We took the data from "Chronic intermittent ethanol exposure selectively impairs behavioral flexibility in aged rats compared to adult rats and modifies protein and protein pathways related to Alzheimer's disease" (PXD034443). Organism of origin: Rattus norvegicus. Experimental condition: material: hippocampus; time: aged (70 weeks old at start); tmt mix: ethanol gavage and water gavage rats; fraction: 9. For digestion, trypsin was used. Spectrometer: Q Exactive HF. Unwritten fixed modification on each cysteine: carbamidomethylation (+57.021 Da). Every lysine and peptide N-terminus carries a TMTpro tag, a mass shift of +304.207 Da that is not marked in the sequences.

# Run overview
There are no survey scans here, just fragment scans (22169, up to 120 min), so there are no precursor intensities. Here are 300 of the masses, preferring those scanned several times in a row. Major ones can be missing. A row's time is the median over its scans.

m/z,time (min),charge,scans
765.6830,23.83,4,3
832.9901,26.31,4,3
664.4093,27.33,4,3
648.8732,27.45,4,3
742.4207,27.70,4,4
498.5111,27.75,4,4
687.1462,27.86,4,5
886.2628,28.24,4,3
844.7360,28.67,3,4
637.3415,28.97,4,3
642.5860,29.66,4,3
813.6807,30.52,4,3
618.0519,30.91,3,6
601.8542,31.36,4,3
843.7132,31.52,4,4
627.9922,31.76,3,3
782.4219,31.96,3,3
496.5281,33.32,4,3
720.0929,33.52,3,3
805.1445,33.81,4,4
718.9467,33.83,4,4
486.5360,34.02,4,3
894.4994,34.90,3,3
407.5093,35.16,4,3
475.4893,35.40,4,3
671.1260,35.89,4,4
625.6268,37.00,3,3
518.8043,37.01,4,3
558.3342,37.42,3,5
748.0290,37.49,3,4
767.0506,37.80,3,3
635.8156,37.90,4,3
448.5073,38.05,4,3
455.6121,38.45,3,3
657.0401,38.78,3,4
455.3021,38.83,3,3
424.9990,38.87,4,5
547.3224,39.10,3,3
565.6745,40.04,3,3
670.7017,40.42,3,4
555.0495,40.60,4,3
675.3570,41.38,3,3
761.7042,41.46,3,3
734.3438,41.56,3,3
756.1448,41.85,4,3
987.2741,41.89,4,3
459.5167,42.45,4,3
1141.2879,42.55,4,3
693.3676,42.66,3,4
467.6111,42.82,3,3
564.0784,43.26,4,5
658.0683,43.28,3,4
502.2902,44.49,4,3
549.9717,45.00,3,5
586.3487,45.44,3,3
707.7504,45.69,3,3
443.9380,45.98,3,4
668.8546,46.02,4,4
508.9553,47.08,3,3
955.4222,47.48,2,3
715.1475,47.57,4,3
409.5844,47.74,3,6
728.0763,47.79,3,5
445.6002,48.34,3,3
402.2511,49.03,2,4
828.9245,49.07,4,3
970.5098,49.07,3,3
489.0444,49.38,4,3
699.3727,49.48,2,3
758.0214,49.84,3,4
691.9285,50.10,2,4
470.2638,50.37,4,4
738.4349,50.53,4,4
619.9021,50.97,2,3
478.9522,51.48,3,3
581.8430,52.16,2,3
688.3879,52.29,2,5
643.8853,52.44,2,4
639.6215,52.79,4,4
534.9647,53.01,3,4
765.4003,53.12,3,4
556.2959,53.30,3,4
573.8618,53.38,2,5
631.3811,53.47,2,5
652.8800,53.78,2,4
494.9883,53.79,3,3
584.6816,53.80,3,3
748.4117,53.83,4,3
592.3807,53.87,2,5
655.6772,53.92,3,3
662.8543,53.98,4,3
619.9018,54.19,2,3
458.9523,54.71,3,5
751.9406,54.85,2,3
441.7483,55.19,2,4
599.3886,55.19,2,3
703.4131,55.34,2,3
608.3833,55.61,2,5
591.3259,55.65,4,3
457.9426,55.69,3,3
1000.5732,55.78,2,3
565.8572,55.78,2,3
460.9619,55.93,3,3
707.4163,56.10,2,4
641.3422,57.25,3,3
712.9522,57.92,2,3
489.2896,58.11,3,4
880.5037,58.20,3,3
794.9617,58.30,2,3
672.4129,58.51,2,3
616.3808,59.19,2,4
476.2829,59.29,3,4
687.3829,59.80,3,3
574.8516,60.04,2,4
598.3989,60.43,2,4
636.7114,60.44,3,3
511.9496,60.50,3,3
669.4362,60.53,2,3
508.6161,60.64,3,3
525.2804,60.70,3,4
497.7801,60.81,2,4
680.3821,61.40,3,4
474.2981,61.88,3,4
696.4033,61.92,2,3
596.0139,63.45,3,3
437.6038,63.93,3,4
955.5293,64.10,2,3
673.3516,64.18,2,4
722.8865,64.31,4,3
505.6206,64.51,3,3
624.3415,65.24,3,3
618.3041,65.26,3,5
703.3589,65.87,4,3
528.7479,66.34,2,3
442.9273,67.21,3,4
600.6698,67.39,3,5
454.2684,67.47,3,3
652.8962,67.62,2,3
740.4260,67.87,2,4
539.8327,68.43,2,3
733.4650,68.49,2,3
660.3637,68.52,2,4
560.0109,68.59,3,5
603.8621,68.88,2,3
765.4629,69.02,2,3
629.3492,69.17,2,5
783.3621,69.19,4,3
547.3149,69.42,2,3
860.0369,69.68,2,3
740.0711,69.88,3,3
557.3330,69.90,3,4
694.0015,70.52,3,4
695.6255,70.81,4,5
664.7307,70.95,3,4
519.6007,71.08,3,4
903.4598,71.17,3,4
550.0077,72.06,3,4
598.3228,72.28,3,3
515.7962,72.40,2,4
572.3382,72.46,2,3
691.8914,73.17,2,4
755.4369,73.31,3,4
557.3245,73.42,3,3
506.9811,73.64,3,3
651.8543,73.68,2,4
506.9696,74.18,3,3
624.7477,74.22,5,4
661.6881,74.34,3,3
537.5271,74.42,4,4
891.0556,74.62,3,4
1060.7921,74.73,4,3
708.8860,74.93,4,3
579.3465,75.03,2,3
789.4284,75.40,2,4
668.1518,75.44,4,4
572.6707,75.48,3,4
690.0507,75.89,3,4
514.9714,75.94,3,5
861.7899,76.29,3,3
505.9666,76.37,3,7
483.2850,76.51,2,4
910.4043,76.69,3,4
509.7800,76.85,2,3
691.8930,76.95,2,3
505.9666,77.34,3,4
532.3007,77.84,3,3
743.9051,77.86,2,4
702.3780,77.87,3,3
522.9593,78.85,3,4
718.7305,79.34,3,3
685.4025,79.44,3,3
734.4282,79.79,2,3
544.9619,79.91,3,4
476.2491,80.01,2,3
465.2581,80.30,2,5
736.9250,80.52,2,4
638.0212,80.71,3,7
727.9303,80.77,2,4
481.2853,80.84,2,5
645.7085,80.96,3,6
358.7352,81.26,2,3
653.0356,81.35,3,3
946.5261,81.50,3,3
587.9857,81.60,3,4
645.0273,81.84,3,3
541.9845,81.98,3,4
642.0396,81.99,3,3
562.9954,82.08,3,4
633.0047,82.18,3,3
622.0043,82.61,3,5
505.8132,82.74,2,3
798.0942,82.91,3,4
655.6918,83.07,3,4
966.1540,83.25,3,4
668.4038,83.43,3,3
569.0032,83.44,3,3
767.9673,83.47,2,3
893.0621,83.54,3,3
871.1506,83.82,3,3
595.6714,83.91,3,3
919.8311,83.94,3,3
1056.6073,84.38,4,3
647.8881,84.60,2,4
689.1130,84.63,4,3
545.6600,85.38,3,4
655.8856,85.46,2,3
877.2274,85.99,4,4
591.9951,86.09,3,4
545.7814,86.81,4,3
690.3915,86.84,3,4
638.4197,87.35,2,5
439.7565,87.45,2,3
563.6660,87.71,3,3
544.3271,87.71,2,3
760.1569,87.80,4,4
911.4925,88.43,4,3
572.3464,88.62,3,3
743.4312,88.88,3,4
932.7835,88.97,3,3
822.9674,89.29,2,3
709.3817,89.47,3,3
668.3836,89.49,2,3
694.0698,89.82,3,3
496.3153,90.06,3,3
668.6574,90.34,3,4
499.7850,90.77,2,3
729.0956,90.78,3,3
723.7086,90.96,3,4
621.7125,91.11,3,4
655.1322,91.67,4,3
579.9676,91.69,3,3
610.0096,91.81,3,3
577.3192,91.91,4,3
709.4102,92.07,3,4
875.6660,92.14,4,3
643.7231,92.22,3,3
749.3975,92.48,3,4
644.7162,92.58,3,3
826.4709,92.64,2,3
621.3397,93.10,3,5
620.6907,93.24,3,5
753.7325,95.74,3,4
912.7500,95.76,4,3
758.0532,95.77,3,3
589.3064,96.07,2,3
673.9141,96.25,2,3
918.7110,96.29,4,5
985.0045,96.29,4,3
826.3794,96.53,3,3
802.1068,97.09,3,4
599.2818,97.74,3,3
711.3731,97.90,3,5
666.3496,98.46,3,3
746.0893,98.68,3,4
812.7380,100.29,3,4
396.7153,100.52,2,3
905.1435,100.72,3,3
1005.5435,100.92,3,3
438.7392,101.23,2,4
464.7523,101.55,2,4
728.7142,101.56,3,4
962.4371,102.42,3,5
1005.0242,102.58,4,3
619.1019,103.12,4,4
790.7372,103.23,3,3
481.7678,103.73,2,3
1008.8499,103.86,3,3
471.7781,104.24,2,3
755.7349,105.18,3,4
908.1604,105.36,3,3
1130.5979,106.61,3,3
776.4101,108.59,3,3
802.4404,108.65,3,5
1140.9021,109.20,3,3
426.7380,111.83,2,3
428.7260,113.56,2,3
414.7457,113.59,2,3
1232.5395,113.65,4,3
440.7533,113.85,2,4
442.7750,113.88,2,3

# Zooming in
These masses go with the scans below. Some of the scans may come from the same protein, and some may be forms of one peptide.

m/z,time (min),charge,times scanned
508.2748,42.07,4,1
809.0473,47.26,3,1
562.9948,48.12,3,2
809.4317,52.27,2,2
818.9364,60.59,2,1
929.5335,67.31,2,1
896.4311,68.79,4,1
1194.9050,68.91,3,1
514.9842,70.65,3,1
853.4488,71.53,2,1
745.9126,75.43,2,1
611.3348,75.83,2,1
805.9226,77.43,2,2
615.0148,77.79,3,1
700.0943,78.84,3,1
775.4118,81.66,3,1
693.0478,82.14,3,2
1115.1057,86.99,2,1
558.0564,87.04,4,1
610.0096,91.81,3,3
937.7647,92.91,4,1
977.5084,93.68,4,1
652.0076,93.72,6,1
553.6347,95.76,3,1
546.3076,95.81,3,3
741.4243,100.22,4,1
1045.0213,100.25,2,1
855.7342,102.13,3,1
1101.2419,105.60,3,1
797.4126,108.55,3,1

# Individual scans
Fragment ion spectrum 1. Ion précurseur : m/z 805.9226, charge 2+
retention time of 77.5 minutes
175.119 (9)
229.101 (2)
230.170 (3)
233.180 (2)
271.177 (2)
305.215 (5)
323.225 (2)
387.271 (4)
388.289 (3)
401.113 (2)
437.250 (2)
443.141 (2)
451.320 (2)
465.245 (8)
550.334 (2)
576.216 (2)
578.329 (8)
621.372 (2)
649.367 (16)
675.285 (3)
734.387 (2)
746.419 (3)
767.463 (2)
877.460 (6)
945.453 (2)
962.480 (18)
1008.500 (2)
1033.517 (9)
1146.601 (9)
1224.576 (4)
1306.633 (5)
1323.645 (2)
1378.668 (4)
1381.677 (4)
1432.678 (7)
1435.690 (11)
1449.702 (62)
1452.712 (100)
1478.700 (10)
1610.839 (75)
Possible peptides:
  CLAPMMSEVIR | near certain
Protein: Trifunctional enzyme subunit alpha, mitochondrial (Hadha, Q64428)
What each peak is: 1610.839 p, 962.480 y8, 649.367 b3, 1033.517 y9, 175.119 y1, 1146.601 y10, 465.245 b1, 578.329 b2, 877.460 b5, 305.215 tag ion, 1224.576 b8, 387.271 y3, 675.285 PMMSEV internal, 746.419 b4, 945.453 y8-17, 550.334 a2, 576.216 PMMSE internal, 437.250 a1, 1008.500 b6, 1323.645 b9, 734.387 y6, 621.372 a3, 271.177 y2-17

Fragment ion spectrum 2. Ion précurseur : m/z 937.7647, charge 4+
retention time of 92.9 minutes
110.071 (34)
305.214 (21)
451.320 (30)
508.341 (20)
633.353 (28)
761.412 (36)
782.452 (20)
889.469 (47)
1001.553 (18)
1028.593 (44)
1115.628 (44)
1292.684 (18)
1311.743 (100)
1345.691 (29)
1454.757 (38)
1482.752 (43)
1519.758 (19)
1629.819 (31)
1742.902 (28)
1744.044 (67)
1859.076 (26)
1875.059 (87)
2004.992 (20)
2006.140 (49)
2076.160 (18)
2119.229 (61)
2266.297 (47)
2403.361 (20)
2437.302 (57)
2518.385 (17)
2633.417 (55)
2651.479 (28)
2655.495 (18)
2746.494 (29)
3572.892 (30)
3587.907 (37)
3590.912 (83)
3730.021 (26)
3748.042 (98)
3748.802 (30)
Possible peptides:
  SPVIIDNTNTQAWEMKPYVEMAIGK | toss-up
Protein: NEDD4-binding protein 2-like 2 (N4bp2l2, Q66H65), if the peptide is right
What each peak is: 1311.743 y9, 3748.042 p, 1875.059 y11, 1744.044 y10, 2437.302 b16, 1454.757 b20-17^2+, 451.320 y1, 305.214 tag ion, 508.341 y2, 2004.992 b15, 1519.758 b21-18^2+

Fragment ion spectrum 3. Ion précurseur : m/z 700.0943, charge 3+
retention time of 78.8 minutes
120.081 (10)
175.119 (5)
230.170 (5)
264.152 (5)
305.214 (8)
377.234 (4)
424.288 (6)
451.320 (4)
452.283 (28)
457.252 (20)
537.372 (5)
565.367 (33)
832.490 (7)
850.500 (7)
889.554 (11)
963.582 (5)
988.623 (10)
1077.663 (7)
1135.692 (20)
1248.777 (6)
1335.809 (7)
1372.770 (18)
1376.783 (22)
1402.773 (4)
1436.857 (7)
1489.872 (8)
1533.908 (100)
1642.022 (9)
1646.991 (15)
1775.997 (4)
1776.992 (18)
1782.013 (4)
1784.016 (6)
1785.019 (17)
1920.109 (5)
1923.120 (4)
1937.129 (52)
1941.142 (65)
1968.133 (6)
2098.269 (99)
Possible peptides:
  FIPTSIFVKPQGR | near certain
Protein: Trafficking protein particle complex subunit 11 (Trappc11, A0A0G2K1K5)
What each peak is: 1533.908 y11, 2098.269 p, 565.367 b2, 452.283 b1, 1135.692 y7, 457.252 y4, 1646.991 y12, 889.554 y5, 988.623 y6, 120.081 immonium F, 1642.022 b9, 305.214 tag ion, 1335.809 y9, 850.500 b5, 1436.857 y10, 832.490 b5-18, 1248.777 y8, 424.288 a1, 175.119 y1, 537.372 a2, 963.582 b6

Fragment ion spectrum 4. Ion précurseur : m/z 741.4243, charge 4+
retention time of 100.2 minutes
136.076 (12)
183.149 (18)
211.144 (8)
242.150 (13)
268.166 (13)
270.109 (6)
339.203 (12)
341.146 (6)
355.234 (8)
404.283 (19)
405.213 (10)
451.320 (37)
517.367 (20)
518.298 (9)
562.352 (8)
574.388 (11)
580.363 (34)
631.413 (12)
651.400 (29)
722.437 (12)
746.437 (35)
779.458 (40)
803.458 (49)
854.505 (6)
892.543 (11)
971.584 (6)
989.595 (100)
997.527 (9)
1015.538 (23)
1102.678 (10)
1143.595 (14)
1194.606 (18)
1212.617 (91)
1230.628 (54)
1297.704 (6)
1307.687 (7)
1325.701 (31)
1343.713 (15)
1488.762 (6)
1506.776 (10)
Possible peptides:
  VLGGDGPDQSIYIGAIIPLGAAEK | near certain
Protein: Membrane-associated guanylate kinase, WW and PDZ domain-containing protein 3 (Magi3, Q9JK71)
What each peak is: 989.595 y7, 1212.617 b10-18, 1230.628 b10, 803.458 b6, 779.458 y5, 451.320 y1, 746.437 b5, 580.363 y2, 1325.701 b11-18, 651.400 y3, 1015.538 b8, 517.367 b2, 404.283 b1, 183.149 IP-28 internal, 1343.713 b11, 1143.595 b9, 242.150 IGA internal, 268.166 PLG internal, 136.076 immonium Y, 631.413 b4, 722.437 y4, 339.203 PLGA internal, 574.388 b3, 892.543 y6, 1102.678 y8, 1506.776 b12, 405.213 YIGA internal, 997.527 b8-18, 211.144 IP internal, 355.234 IGAI internal, 562.352 y2-18, 971.584 y7-18, 341.146 PDQ internal, 1488.762 b12-18, 270.109 DGP internal

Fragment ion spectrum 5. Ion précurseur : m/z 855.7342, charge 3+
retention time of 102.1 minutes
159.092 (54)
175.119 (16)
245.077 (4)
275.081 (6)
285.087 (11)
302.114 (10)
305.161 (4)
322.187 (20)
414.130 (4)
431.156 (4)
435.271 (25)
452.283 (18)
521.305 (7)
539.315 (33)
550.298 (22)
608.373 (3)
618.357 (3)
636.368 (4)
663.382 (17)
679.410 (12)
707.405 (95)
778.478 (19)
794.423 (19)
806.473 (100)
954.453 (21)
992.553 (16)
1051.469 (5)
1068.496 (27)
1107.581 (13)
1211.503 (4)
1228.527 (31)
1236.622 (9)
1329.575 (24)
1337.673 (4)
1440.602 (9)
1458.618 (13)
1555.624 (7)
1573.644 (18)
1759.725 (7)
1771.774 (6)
Possible peptides:
  FSPAVWDETCNCMLDIFR | near certain
Protein: Brefeldin A-inhibited guanine nucleotide-exchange protein 2 (Arfgef2, Q7TSU1)
What each peak is: 806.473 b5, 707.405 b4, 159.092 immonium W, 539.315 b2, 1228.527 y9, 1068.496 y8, 435.271 y3, 1329.575 y10, 550.298 y4, 954.453 y7, 322.187 y2, 794.423 y6, 778.478 a5, 452.283 b1, 1573.644 y12, 663.382 y5, 992.553 b6, 175.119 y1, 1107.581 b7, 1458.618 y11, 679.410 a4, 302.114 WD internal, 1440.602 y11-18, 1236.622 b8, 1555.624 y12-18, 521.305 b2-18, 1759.725 y13, 275.081 CN internal, 1771.774 b12, 1051.469 y8-17, 1211.503 y9-17, 431.156 WDE internal, 305.161 y2-17, 245.077 DE internal, 1337.673 b9, 636.368 b3, 608.373 a3, 618.357 b3-18

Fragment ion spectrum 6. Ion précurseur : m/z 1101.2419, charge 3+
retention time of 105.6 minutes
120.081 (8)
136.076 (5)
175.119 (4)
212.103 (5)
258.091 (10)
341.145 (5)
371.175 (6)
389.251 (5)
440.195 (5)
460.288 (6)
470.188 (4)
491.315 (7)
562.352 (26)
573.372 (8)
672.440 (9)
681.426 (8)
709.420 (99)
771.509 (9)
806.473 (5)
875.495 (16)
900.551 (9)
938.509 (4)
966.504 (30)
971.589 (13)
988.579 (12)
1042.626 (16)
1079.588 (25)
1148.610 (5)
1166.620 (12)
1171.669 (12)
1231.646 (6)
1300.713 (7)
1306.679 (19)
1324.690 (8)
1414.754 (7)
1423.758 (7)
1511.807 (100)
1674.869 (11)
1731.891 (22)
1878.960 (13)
Possible peptides:
  SVAFPCISTGVFGYPNEEAAEVVLATLR | near certain
Protein: ADP-ribose glycohydrolase MACROD1 (Macrod1, Q8K4G6)
What each peak is: 1511.807 y14, 709.420 b4, 966.504 b6, 562.352 b3, 1079.588 b7, 1731.891 y16, 1306.679 b10-18, 1042.626 y10, 1878.960 y17, 971.589 y9, 1166.620 b8, 1171.669 y11, 1674.869 y15, 258.091 PC internal, 771.509 y7, 900.551 y8, 672.440 y6, 1324.690 b10, 681.426 a4, 573.372 y5, 120.081 immonium F, 1300.713 y12, 1423.758 b11, 491.315 b2, 1414.754 y13, 460.288 y4, 371.175 PCI internal, 136.076 immonium Y, 806.473 b5, 341.145 PNE internal, 212.103 PN internal, 389.251 y3, 1148.610 b8-18, 470.188 PNEE internal, 938.509 a6, 175.119 y1

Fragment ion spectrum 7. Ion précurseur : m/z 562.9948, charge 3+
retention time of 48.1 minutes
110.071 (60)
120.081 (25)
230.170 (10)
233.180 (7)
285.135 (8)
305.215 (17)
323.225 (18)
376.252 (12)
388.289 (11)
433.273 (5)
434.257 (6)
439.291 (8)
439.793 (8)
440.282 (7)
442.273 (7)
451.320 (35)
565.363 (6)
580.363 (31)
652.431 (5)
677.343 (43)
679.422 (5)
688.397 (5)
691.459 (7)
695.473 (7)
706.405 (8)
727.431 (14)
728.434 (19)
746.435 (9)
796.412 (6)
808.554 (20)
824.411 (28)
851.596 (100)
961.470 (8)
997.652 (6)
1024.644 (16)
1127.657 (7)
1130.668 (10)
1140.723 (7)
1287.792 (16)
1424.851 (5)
Possible peptides:
  QVSSPAFTNK | very likely
Protein: Leucine zipper protein 1 (Luzp1, Q9ESV1)
What each peak is: 451.320 y1, 120.081 immonium F, 305.215 tag ion, 706.405 b4, 434.257 y5-17^2+, 565.363 y2, 688.397 b4-18, 433.273 b1

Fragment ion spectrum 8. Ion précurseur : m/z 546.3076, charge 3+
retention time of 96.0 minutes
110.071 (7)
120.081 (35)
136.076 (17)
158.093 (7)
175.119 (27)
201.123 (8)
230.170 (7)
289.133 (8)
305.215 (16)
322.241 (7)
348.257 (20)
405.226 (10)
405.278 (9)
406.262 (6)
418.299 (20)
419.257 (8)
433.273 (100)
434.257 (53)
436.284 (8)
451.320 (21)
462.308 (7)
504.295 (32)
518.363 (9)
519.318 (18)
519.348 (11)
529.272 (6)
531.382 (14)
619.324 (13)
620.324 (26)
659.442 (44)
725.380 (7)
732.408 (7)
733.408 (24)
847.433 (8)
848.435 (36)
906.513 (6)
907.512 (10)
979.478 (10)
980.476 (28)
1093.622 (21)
Possible peptides:
  QLLMDLDVVMR | near certain
Protein: mitogen-activated protein kinase kinase (Map2k4, A0ABK0L269)
What each peak is: 433.273 b1, 659.442 b3, 504.295 y4, 175.119 y1, 305.215 tag ion, 619.324 y5, 405.226 y3, 405.278 a1, 518.363 a2, 847.433 y7, 289.133 y2-17, 732.408 y6, 158.093 y1-17

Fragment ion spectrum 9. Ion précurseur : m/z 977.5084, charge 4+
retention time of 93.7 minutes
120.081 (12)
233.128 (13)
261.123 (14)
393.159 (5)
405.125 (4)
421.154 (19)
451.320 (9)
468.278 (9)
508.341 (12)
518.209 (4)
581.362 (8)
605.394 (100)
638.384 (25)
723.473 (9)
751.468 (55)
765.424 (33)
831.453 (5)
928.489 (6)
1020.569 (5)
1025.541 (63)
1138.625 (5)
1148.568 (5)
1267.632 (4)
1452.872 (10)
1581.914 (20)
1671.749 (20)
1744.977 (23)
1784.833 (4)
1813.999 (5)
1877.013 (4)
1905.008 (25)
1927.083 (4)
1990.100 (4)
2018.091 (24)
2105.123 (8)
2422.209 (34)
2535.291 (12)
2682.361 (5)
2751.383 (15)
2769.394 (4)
Possible peptides:
  YLGIPGDKEYCISSDDLFSLPYCPGK | near certain
Protein: Thioredoxin reductase 1, cytoplasmic (Txnrd1, O89049)
What each peak is: 605.394 y3, 1025.541 y6, 751.468 b4, 2422.209 b16, 765.424 y4, 1905.008 b11, 638.384 b3, 2018.091 b12, 1744.977 b10, 1581.914 b9, 421.154 PYC internal, 2751.383 b19-18, 261.123 PY internal, 233.128 PY-28 internal, 2535.291 b17, 508.341 y2, 120.081 immonium F, 1452.872 b8, 723.473 a4, 468.278 b1, 451.320 y1, 2105.123 b13, 581.362 b2, 928.489 y5, 1138.625 y7, 831.453 PGDKE internal, 1020.569 b7, 2682.361 b18, 1877.013 a11, 1990.100 a12, 405.125 SSDD internal, 2769.394 b19, 518.209 PYCP internal

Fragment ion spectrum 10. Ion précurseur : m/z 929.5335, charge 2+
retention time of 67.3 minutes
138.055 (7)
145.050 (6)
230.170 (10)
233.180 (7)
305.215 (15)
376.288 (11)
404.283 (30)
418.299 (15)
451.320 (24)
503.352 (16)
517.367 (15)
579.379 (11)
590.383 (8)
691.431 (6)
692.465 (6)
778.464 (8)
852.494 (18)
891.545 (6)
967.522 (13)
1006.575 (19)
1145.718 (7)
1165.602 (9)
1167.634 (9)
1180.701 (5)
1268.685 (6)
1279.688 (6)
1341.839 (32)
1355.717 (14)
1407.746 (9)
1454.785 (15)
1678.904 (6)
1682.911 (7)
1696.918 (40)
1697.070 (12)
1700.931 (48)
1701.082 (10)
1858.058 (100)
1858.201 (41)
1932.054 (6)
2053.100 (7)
Possible peptides:
  VVSTSLDCLQK | near certain
Protein: Brefeldin A-inhibited guanine nucleotide-exchange protein 2 (Arfgef2, Q7TSU1)
What each peak is: 1858.058 p, 404.283 b1, 451.320 y1, 1006.575 b7, 852.494 y4, 503.352 b2, 1454.785 y10, 305.215 tag ion, 1355.717 y9, 967.522 y5, 579.379 y2, 376.288 a1, 1407.746 b10, 1167.634 y7, 778.464 b5, 590.383 b3, 1279.688 b9, 1268.685 y8, 691.431 b4, 891.545 b6, 692.465 y3

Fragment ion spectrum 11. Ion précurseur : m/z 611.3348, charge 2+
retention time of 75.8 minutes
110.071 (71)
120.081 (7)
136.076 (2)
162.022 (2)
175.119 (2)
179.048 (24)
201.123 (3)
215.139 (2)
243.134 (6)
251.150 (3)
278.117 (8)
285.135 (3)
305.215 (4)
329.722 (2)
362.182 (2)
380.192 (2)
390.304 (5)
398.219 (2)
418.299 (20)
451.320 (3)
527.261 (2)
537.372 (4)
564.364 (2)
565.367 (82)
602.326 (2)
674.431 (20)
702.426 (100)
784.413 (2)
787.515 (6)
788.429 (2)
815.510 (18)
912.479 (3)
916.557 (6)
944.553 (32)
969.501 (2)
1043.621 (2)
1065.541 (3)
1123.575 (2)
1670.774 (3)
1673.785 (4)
Possible peptides:
  IFHLEVC | near certain
Protein: Signal transducing adapter molecule 2 (Stam2, Q5XHY7)
What each peak is: 702.426 b3, 565.367 b2, 110.071 immonium H, 944.553 b5, 179.048 y1, 418.299 b1, 674.431 a3, 815.510 b4, 278.117 y2, 120.081 immonium F, 243.134 LE internal, 787.515 a4, 916.557 a5, 390.304 a1, 537.372 a2, 305.215 tag ion, 251.150 HL internal, 285.135 FH internal, 1043.621 b6, 398.219 FHL internal, 602.326 p-18^2+, 362.182 HLE-18 internal, 380.192 HLE internal, 215.139 LE-28 internal, 527.261 FHLE internal

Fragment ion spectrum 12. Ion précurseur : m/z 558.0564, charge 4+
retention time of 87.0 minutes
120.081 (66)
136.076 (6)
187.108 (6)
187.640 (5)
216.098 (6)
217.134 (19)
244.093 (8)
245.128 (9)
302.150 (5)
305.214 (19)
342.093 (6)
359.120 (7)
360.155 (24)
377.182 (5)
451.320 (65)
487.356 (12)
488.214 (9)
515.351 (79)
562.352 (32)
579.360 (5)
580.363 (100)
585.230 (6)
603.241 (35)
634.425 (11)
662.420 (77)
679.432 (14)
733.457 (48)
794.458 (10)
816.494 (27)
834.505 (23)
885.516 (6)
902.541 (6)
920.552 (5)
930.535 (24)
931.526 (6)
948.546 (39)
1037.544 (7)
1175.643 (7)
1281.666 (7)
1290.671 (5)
Possible peptides:
  PLFATNPFDQDVEK | near certain
Protein: a variant or close relative of Signal transducing adapter molecule 2 (Stam2, Q5XHY7)
What each peak is: 580.363 y2, 515.351 b2, 662.420 b3, 120.081 immonium F, 451.320 y1, 733.457 b4, 948.546 b6, 603.241 PFDQD internal, 562.352 y2-18, 816.494 b5-18, 360.155 PFD internal, 930.535 b6-18, 834.505 b5, 217.134 PF-28 internal, 305.214 tag ion, 679.432 y3, 487.356 a2, 634.425 a3, 794.458 y4, 488.214 PFDQ internal, 245.128 PF internal, 244.093 DQ internal, 1037.544 y6, 1175.643 b8-17, 1281.666 y8, 359.120 DQD internal, 931.526 b6-17, 216.098 TN internal, 1290.671 b9-17, 920.552 a6

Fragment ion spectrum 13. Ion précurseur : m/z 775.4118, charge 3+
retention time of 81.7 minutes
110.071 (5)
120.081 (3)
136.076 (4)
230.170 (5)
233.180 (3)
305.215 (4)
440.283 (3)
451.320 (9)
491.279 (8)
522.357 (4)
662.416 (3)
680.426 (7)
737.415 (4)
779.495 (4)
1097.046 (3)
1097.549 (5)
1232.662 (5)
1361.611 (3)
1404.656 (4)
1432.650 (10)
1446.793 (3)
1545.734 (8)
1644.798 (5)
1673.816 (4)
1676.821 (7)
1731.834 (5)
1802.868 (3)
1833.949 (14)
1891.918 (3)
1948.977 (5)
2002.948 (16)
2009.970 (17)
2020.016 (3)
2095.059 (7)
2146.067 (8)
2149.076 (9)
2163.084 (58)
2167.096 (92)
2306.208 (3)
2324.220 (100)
Possible peptides: unknown

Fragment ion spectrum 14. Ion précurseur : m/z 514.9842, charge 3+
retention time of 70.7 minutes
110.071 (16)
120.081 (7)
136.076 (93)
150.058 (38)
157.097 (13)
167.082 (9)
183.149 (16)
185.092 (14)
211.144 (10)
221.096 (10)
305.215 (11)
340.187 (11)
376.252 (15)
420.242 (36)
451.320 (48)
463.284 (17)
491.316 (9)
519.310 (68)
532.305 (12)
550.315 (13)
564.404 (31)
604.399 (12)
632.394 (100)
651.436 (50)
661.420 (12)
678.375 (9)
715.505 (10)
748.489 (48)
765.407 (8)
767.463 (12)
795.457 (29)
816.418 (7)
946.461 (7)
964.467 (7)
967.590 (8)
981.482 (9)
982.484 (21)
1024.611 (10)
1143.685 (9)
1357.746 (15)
Possible peptides:
  DVLYPSLK | near certain
Protein: Peroxisomal biogenesis factor 19 (Pex19, Q9QYU1)
What each peak is: 632.394 b3, 136.076 immonium Y, 519.310 b2, 651.436 y3, 451.320 y1, 748.489 y4, 420.242 b1, 564.404 y2, 795.457 b4, 185.092 PS internal, 157.097 PS-28 internal, 767.463 a4, 604.399 a3, 305.215 tag ion, 491.316 a2, 167.082 PS-18 internal

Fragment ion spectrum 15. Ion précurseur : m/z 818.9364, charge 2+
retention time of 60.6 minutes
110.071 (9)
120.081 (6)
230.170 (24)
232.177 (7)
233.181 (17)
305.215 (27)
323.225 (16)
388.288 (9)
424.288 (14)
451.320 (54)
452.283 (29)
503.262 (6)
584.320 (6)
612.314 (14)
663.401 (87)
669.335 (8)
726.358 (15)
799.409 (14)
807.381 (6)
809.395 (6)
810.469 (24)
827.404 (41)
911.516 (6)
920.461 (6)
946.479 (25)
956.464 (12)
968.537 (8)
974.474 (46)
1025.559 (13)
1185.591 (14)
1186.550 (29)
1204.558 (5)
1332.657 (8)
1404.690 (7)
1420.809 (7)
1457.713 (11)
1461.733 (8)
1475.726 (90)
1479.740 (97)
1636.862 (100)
Possible peptides:
  FCGGTFPDK | near certain
Protein: small monomeric GTPase (Rab33a, D3ZCU8)
What each peak is: 1636.862 p, 663.401 y3, 451.320 y1, 974.474 b6, 827.404 b5, 452.283 b1, 1186.550 b8, 305.215 tag ion, 946.479 a6, 810.469 y4, 726.358 b4, 1185.591 y8, 799.409 a5, 424.288 a1, 612.314 b2, 1025.559 y7, 956.464 b6-18, 968.537 y6, 669.335 b3, 120.081 immonium F, 809.395 b5-18, 911.516 y5, 584.320 a2

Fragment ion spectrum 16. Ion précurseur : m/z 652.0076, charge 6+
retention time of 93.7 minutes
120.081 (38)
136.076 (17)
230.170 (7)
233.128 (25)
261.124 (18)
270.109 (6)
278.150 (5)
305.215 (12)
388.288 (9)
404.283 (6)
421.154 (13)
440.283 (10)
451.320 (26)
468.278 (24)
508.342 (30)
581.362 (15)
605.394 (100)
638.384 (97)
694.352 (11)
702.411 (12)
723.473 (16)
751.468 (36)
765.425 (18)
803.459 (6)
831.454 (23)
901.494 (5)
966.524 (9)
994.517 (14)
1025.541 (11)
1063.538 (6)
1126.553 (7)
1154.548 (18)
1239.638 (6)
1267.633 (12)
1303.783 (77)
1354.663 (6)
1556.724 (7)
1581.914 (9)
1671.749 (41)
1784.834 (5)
The same neutral mass as scan 9, in a different charge state and at about the same time. Shared peaks include that scan's b3, b4, b9, y1, y2, y3, y4 and y6.
Possible peptides:
  YLGIPGDKEYCISSDDLFSLPYCPGK | very likely
Protein: Thioredoxin reductase 1, cytoplasmic (Txnrd1, O89049)
What each peak is: 605.394 y3, 638.384 b3, 120.081 immonium F, 751.468 b4, 508.342 y2, 451.320 y1, 233.128 PY-28 internal, 468.278 b1, 831.454 PGDKE internal, 1154.548 y17-18^2+, 261.124 PY internal, 765.425 y4, 136.076 immonium Y, 723.473 a4, 581.362 b2, 994.517 PGDKEY internal, 421.154 PYC internal, 305.215 tag ion, 702.411 PGDK internal, 1025.541 y6, 440.283 a1, 1581.914 b9, 270.109 PGD internal

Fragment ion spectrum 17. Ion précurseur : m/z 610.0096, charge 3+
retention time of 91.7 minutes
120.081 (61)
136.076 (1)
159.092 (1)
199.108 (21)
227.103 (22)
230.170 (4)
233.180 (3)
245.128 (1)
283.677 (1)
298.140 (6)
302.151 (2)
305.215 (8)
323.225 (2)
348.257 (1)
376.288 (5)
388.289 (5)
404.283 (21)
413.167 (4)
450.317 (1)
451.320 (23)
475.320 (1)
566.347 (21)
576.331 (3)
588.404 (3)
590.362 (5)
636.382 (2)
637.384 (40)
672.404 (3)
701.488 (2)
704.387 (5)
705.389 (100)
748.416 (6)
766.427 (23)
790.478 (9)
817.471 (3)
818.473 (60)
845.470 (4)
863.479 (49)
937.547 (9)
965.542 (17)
Possible peptides:
  VWDLFPEADK | near certain
Protein: Eukaryotic translation initiation factor 3 subunit C (Eif3c, B5DFC8)
What each peak is: 705.389 b3, 120.081 immonium F, 818.473 b4, 863.479 y5, 637.384 y3, 766.427 y4, 451.320 y1, 227.103 PE internal, 404.283 b1, 566.347 y2, 199.108 PE-28 internal, 965.542 b5, 790.478 a4, 937.547 a5, 305.215 tag ion, 298.140 PEA internal, 748.416 y4-18, 376.288 a1, 590.362 b2, 845.470 y5-18, 413.167 PEAD internal, 159.092 immonium W, 283.677 y2^2+, 245.128 FP internal

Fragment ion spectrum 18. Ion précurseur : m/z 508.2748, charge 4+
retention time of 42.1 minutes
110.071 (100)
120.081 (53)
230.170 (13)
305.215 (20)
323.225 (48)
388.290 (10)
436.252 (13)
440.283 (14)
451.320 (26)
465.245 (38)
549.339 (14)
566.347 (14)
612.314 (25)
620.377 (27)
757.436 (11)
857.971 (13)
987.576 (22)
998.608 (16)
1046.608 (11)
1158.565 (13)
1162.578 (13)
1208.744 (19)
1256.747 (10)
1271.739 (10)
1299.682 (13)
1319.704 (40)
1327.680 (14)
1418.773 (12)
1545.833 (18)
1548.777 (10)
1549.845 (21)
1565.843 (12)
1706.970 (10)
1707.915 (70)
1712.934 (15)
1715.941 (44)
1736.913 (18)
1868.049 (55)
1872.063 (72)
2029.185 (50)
Possible peptides:
  CFVFDRPTHDK | near certain
Protein: Guanylate binding protein family member 6 (Abcg3, A0A8I6A0D0)
What each peak is: 110.071 immonium H, 120.081 immonium F, 1319.704 y8, 465.245 b1, 451.320 y1, 612.314 b2, 305.215 tag ion, 1327.680 b8, 566.347 y2, 1299.682 a8, 1418.773 y9, 1565.843 y10

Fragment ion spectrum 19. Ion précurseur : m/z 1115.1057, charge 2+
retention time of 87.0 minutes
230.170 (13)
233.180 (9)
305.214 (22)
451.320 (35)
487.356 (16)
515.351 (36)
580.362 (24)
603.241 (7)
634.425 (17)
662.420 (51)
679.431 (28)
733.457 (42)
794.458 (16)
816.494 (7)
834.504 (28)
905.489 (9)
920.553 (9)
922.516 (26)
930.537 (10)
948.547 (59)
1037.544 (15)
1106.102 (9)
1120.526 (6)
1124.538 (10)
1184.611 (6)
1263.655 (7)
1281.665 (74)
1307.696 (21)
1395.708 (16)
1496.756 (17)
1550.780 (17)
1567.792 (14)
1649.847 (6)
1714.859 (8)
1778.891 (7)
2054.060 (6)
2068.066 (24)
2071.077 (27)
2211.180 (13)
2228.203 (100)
The same neutral mass as scan 12, in a different charge state and at about the same time. Recurring here: that scan's b5, b6, y1, y2, y3, y4, y6 and y8.
Possible peptides:
  PLFATNPFDQDVEK | near certain
Protein: a variant or close relative of Signal transducing adapter molecule 2 (Stam2, Q5XHY7)
What each peak is: 1281.665 y8, 948.547 b6, 662.420 b3, 733.457 b4, 515.351 b2, 451.320 y1, 679.431 y3, 834.504 b5, 922.516 y5, 580.362 y2, 305.214 tag ion, 1307.696 b9, 634.425 a3, 1550.780 b11, 1496.756 y10, 487.356 a2, 1395.708 y9, 794.458 y4, 1037.544 y6, 1567.792 y11, 930.537 b6-18, 1106.102 p-18^2+, 920.553 a6, 905.489 y5-17, 1714.859 y12, 816.494 b5-18, 603.241 PFDQD internal, 1778.891 b13, 1263.655 y8-18, 1184.611 y7, 1649.847 b12

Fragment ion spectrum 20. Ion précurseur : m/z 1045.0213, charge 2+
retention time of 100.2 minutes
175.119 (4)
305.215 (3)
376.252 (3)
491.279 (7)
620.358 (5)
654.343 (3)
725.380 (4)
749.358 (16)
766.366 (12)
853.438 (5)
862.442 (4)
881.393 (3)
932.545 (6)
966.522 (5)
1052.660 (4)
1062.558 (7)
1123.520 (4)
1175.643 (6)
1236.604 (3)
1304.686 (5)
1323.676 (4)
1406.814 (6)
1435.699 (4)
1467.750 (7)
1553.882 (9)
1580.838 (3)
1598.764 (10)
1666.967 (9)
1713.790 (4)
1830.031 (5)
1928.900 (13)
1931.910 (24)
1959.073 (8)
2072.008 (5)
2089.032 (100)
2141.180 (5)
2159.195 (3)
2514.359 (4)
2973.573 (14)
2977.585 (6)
Possible peptides:
  ADYAQLLEDMQNAFR | near certain
Protein: V-type proton ATPase catalytic subunit A (Atp6v1a, A0A1W2Q641)
What each peak is: 2089.032 p, 766.366 y6, 1598.764 y13, 491.279 b2, 966.522 b6, 853.438 b5, 175.119 y1, 1323.676 b9, 1435.699 y12, 725.380 b4, 1123.520 y9, 1713.790 y14, 881.393 y7, 1236.604 y10, 376.252 b1, 654.343 b3, 305.215 tag ion

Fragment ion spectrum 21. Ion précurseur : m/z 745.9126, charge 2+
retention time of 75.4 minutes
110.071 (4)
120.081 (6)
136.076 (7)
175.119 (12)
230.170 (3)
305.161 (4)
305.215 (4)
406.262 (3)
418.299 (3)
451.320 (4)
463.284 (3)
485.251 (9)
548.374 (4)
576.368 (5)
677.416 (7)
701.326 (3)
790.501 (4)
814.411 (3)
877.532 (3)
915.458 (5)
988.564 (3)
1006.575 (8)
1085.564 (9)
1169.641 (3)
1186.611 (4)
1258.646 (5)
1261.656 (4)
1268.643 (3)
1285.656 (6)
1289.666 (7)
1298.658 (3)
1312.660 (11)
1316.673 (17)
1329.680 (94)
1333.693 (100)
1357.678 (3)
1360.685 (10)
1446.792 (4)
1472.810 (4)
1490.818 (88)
Possible peptides:
  TGITLSEYFR | near certain
Protein: V-type proton ATPase catalytic subunit A (Atp6v1a, A0A1W2Q641)
What each peak is: 1490.818 p, 175.119 y1, 485.251 y3, 1085.564 y9, 1006.575 b7, 677.416 b4, 136.076 immonium Y, 120.081 immonium F, 915.458 y7, 576.368 b3, 305.215 tag ion, 305.161 y2-17, 548.374 a3, 790.501 b5, 406.262 b1, 988.564 b7-18, 877.532 b6, 1169.641 b8, 701.326 y5, 814.411 y6, 463.284 b2

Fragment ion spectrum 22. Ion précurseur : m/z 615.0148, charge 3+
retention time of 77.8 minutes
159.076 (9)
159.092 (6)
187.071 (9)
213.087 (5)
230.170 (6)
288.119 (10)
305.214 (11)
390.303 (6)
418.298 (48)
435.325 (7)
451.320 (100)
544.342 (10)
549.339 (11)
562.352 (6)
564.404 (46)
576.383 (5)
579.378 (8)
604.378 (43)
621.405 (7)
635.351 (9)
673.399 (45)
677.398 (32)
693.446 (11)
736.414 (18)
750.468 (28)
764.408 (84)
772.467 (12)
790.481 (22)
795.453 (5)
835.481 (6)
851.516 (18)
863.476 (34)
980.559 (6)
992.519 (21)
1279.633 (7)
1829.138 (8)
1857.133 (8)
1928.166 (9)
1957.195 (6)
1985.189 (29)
Possible peptides:
  LWCVETGEIK | near certain
Protein: Target of rapamycin complex subunit LST8 (Mlst8, Q9Z2K5)
What each peak is: 451.320 y1, 764.408 b3, 418.298 b1, 564.404 y2, 604.378 b2, 863.476 b4, 750.468 y4, 992.519 b5, 851.516 y5, 736.414 a3, 693.446 y3, 305.214 tag ion, 288.119 ETG internal, 187.071 GE internal, 159.076 TG internal, 1279.633 b8, 390.303 a1, 835.481 a4, 980.559 y6, 159.092 immonium W, 576.383 a2

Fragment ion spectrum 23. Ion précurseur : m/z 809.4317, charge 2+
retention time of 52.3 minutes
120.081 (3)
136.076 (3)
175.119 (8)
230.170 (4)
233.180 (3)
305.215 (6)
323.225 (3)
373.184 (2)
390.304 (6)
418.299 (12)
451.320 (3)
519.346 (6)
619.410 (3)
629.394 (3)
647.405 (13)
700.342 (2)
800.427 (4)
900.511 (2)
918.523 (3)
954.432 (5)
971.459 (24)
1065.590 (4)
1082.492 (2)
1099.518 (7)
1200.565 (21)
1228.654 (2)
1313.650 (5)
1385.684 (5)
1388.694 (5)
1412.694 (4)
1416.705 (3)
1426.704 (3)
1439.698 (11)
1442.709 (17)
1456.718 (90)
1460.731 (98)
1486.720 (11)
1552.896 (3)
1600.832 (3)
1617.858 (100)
Possible peptides:
  LTQPSSFYSQR | near certain
Protein: Mitochondrial inner membrane m-AAA protease component paraplegin (Spg7, Q7TT47)
What each peak is: 1617.858 p, 971.459 y8, 1200.565 y10, 647.405 b3, 418.299 b1, 175.119 y1, 1099.518 y9, 305.215 tag ion, 390.304 a1, 519.346 b2, 954.432 y8-17, 800.427 p-18^2+, 1065.590 b7, 120.081 immonium F, 136.076 immonium Y, 619.410 a3, 918.523 b6, 629.394 b3-18, 900.511 b6-18, 1082.492 y9-17, 700.342 y5, 1228.654 b8, 373.184 y3-17

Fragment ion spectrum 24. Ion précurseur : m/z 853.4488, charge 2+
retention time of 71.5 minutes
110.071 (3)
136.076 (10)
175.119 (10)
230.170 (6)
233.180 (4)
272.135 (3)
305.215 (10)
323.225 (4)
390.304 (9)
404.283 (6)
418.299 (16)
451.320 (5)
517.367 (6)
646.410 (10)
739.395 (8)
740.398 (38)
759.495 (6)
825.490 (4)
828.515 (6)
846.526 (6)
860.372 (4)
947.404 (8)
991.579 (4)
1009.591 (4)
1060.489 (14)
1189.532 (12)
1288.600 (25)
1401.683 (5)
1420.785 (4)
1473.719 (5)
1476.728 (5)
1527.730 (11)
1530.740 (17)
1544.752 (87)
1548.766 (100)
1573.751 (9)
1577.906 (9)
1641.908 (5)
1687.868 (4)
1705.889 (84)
Possible peptides:
  IVEISYYNMNR | near certain
Protein: Brefeldin A-inhibited guanine nucleotide-exchange protein 2 (Arfgef2, Q7TSU1)
What each peak is: 1705.889 p, 1288.600 y10, 418.299 b1, 1060.489 y8, 1189.532 y9, 305.215 tag ion, 646.410 b3, 136.076 immonium Y, 175.119 y1, 390.304 a1, 947.404 y7, 846.526 b5, 828.515 b5-18, 759.495 b4, 517.367 b2, 991.579 b6-18, 1009.591 b6, 860.372 y6, 272.135 y2-17

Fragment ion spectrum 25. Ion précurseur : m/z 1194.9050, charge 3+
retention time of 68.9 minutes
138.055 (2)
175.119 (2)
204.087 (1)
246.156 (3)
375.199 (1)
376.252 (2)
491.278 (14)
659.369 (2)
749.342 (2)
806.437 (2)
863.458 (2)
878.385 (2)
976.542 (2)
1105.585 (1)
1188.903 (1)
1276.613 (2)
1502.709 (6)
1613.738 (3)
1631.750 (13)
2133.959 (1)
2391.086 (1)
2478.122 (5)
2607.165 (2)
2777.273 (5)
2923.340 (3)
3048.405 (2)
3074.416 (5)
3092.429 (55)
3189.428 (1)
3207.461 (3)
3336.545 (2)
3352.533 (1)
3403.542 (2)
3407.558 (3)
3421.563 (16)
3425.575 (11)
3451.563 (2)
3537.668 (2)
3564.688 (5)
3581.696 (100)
Possible peptides:
  ADPAFGLESSGIAGTASDEPERIEESGTEEAR | near certain
Protein: SWI/SNF related, matrix associated, actin dependent regulator of chromatin, subfamily c, member 2 (Smarcc2, D4A510)
What each peak is: 3092.429 y30, 491.278 b2, 1631.750 y14, 1502.709 y13, 3074.416 y30-18, 2478.122 y24, 2777.273 y27, 246.156 y2, 3207.461 y31, 1613.738 y14-18, 749.342 y7, 376.252 b1, 806.437 b5, 863.458 b6, 175.119 y1, 1276.613 y11, 2607.165 y25, 878.385 y8, 976.542 b7, 659.369 b4, 1105.585 b8, 2391.086 y23, 1188.903 p-18^3+, 3189.428 y31-18, 2133.959 y20, 375.199 y3

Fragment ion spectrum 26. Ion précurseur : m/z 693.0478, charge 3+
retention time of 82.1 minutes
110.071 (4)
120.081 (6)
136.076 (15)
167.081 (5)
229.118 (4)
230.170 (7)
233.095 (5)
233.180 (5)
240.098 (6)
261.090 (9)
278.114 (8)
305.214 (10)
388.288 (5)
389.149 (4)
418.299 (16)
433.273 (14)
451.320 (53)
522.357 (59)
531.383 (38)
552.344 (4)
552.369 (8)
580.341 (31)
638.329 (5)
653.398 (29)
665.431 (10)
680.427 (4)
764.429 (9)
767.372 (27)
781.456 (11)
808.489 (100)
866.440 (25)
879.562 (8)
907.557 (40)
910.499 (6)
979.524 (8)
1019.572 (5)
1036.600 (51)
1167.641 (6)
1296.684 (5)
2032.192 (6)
Possible peptides:
  LLYNVEMEQMAK | near certain
Protein: Brefeldin A-inhibited guanine nucleotide-exchange protein 2 (Arfgef2, Q7TSU1)
What each peak is: 808.489 b4, 522.357 y2, 451.320 y1, 1036.600 b6, 907.557 b5, 531.383 b2, 653.398 y3, 418.299 b1, 136.076 immonium Y, 781.456 y4, 305.214 tag ion, 261.090 EM internal, 764.429 y4-17, 879.562 a5, 278.114 YN internal, 1167.641 b7, 910.499 y5, 233.095 EM-28 internal, 1296.684 b8, 1019.572 b6-17, 229.118 VE internal, 389.149 MEQ internal

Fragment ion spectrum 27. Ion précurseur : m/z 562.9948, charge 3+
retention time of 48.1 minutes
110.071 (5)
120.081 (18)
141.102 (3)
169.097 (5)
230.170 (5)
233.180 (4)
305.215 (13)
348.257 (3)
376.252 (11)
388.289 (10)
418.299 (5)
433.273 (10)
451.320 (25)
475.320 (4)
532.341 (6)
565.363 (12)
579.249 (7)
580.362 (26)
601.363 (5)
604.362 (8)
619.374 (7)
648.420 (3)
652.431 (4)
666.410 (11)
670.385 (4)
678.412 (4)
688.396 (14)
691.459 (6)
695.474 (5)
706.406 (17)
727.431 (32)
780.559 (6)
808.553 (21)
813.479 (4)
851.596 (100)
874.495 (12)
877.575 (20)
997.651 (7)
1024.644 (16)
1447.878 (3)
Same precursor as scan 7 and at about the same time. Shared peaks include scan 7's b1, b4, y1 and y2.
Possible peptides:
  QVSSPAFTNK | near certain
Protein: Leucine zipper protein 1 (Luzp1, Q9ESV1)
What each peak is: 451.320 y1, 120.081 immonium F, 706.406 b4, 688.396 b4-18, 305.215 tag ion, 565.363 y2, 874.495 b6, 666.410 y3, 433.273 b1, 619.374 b3, 532.341 b2, 601.363 b3-18, 678.412 a4, 813.479 y4

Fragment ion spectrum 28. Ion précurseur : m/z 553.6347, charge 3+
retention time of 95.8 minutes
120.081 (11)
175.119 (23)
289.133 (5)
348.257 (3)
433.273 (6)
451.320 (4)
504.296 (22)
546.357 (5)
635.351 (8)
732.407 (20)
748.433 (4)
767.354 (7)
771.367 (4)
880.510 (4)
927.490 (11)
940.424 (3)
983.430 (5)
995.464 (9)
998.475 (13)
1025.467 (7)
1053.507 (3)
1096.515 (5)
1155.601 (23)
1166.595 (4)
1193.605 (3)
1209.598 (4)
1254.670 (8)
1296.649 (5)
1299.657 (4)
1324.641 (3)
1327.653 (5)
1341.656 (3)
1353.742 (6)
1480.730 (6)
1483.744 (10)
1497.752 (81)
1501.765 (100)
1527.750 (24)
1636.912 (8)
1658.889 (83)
Compared with scan 8, the neutral mass is about 21.98 Da heavier. Recurring here: that scan's b1, y1, y4 and y6.
Possible peptides:
  QLLMDLDVVMR + a sodium ion in place of a proton (+21.982 Da) (site open) | very likely
Protein: mitogen-activated protein kinase kinase (Map2k4, A0ABK0L269)
What each peak is: 1658.889 p, 175.119 y1, 1155.601 b7, 504.296 y4, 732.407 y6, 927.490 b5, 1254.670 b8, 433.273 b1, 1353.742 b9, 983.430 y8-17, 546.357 b2, 289.133 y2-17, 1096.515 y9-17, 1209.598 y10-17

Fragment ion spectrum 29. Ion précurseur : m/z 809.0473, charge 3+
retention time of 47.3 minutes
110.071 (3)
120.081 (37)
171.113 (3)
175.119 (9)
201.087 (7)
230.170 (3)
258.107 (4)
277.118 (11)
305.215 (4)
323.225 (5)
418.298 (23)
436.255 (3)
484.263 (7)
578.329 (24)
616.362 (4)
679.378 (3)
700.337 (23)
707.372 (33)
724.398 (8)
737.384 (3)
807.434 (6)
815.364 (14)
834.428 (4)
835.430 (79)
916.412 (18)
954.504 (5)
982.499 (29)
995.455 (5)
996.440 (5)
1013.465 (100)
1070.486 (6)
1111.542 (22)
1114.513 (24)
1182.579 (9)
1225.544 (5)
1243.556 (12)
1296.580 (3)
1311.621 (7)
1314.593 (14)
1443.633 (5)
Possible peptides:
  ICEQFEAETPTDSEATHR | near certain
Protein: Peroxisomal biogenesis factor 19 (Pex19, Q9QYU1)
What each peak is: 1013.465 y9, 835.430 b4, 120.081 immonium F, 707.372 b3, 982.499 b5, 1114.513 y10, 578.329 b2, 700.337 y6, 418.298 b1, 1111.542 b6, 916.412 y8, 815.364 y7, 1314.593 y12, 1243.556 y11, 277.118 FE internal, 1182.579 b7, 175.119 y1, 484.263 y4, 1311.621 b8, 201.087 EA internal, 807.434 a4, 1225.544 y11-18, 1443.633 y13, 995.455 y9-18, 954.504 a5, 996.440 y9-17, 305.215 tag ion, 258.107 EQ internal, 1296.580 y12-18, 679.378 a3, 110.071 immonium H

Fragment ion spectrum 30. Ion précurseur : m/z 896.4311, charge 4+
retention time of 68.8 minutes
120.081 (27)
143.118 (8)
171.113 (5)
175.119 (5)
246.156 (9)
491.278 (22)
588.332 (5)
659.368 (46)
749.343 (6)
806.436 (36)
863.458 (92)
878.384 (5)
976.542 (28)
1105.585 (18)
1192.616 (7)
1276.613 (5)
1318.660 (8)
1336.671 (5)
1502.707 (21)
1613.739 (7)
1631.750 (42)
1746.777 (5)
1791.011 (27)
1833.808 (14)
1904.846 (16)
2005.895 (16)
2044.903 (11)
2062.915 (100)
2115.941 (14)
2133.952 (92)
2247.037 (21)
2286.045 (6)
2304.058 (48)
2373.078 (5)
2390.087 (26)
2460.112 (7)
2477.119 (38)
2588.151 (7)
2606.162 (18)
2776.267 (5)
The same neutral mass as scan 25, at another charge and at about the same time. The peaks in common include that scan's y1, y2, y7, y8, y11, y13, y14 and y20.
Possible peptides:
  ADPAFGLESSGIAGTASDEPERIEESGTEEAR | near certain
Protein: SWI/SNF related, matrix associated, actin dependent regulator of chromatin, subfamily c, member 2 (Smarcc2, D4A510)
What each peak is: 2062.915 y19, 863.458 b6, 2133.952 y20, 2304.058 y22, 659.368 b4, 1631.750 y14, 806.436 b5, 976.542 b7, 120.081 immonium F, 491.278 b2, 1502.707 y13, 2247.037 y21, 1105.585 b8, 1904.846 y17, 2005.895 y18, 1833.808 y16, 2115.941 y20-18, 2044.903 y19-18, 246.156 y2, 143.118 GL-28 internal, 1318.660 b11-18, 2460.112 y24-18, 1192.616 b9, 1613.739 y14-18, 749.343 y7, 2286.045 y22-18, 1746.777 y15, 175.119 y1, 1336.671 b11, 2373.078 y23-18, 588.332 b3, 1276.613 y11, 171.113 GL internal, 878.384 y8

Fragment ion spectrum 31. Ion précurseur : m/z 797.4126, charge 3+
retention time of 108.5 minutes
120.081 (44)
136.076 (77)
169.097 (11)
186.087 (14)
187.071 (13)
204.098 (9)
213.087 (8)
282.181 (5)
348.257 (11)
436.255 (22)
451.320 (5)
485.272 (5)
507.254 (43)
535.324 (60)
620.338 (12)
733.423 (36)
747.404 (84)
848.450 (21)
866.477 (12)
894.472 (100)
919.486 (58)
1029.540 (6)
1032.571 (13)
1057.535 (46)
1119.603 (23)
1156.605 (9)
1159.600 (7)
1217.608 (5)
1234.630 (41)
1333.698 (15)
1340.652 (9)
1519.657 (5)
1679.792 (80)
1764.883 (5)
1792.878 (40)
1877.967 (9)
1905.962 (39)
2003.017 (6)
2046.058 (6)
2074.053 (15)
Possible peptides:
  MVPDFYVDSIADLLPALQG, carrying a sodium ion in place of a proton (+21.982 Da) at an undetermined site | very likely
Protein: Glycerol-3-phosphate phosphatase (Pgp, D3ZDK7)
What each peak is: 894.472 b5, 747.404 b4, 1679.792 b12, 136.076 immonium Y, 535.324 b2, 919.486 y9, 1057.535 b6, 120.081 immonium F, 1234.630 y12, 1792.878 b13, 1905.962 b14, 1119.603 y11, 436.255 b1, 848.450 y8, 2074.053 b16, 1333.698 y13, 186.087 y2-18, 187.071 y2-17, 1032.571 y10, 866.477 a5, 169.097 PA internal, 1340.652 b9-18, 1156.605 b7, 204.098 y2, 1877.967 a14, 213.087 PD internal, 2003.017 b15, 1029.540 a6, 2046.058 a16, 1217.608 y12-17, 1764.883 a13, 485.272 y5, 282.181 LPA internal

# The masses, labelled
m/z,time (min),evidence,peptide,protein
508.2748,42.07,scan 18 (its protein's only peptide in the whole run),CFVFDRPTHDK,Abcg3 (rests on one peptide)
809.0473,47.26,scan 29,ICEQFEAETPTDSEATHR,Pex19
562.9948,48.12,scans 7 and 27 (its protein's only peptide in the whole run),QVSSPAFTNK,Luzp1 (rests on one peptide)
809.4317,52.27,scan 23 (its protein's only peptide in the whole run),LTQPSSFYSQR,Spg7 (rests on one peptide)
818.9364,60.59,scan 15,FCGGTFPDK,Rab33a
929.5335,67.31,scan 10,VVSTSLDCLQK,Arfgef2
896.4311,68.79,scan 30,ADPAFGLESSGIAGTASDEPERIEESGTEEAR,Smarcc2
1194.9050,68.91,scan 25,ADPAFGLESSGIAGTASDEPERIEESGTEEAR,Smarcc2
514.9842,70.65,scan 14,DVLYPSLK,Pex19
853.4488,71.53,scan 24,IVEISYYNMNR,Arfgef2
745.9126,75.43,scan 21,TGITLSEYFR,Atp6v1a
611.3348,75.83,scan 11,IFHLEVC,Stam2
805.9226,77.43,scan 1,CLAPMMSEVIR,Hadha
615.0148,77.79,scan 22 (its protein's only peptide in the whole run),LWCVETGEIK,Mlst8 (rests on one peptide)
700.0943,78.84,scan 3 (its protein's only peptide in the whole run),FIPTSIFVKPQGR,Trappc11 (rests on one peptide)
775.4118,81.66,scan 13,not assigned,-
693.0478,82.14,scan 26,LLYNVEMEQMAK,Arfgef2
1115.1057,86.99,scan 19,PLFATNPFDQDVEK,a variant or close relative of Stam2
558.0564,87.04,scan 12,PLFATNPFDQDVEK,a variant or close relative of Stam2
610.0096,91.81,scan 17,VWDLFPEADK,Eif3c
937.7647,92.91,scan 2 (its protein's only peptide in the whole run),SPVIIDNTNTQAWEMKPYVEMAIGK (uncertain),"N4bp2l2, if the peptide is right (rests on one peptide)"
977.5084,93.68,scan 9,YLGIPGDKEYCISSDDLFSLPYCPGK,Txnrd1
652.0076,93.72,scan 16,YLGIPGDKEYCISSDDLFSLPYCPGK,Txnrd1
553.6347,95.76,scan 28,"QLLMDLDVVMR and a sodium ion in place of a proton (+21.982 Da), position not fixed by the fragments",Map2k4
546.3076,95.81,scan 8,QLLMDLDVVMR,Map2k4
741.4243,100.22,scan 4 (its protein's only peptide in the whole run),VLGGDGPDQSIYIGAIIPLGAAEK,Magi3 (rests on one peptide)
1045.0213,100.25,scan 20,ADYAQLLEDMQNAFR,Atp6v1a
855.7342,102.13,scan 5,FSPAVWDETCNCMLDIFR,Arfgef2
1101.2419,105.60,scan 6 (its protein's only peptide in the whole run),SVAFPCISTGVFGYPNEEAAEVVLATLR,Macrod1 (rests on one peptide)
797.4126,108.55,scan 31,"MVPDFYVDSIADLLPALQG plus a sodium ion in place of a proton (+21.982 Da), site not determined",Pgp

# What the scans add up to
- Scans 5, 10, 24 and 26: 4 peptides of Brefeldin A-inhibited guanine nucleotide-exchange protein 2 (Arfgef2, Q7TSU1). These scans cover residues 83-93, 861-872, 1123-1133 and 1469-1486 of its 1791 residues.
- Scans 11, 12 and 19: 2 peptides of Signal transducing adapter molecule 2 (Stam2, Q5XHY7) or of its close relatives.
- Scans 14 and 29: 2 peptides of Peroxisomal biogenesis factor 19 (Pex19, Q9QYU1). These scans cover residues 186-193 and 228-245 of its 299 residues.
- Scans 20 and 21: 2 peptides of V-type proton ATPase catalytic subunit A (Atp6v1a, A0A1W2Q641). These scans cover residues 375-384 and 645-659 of its 663 residues.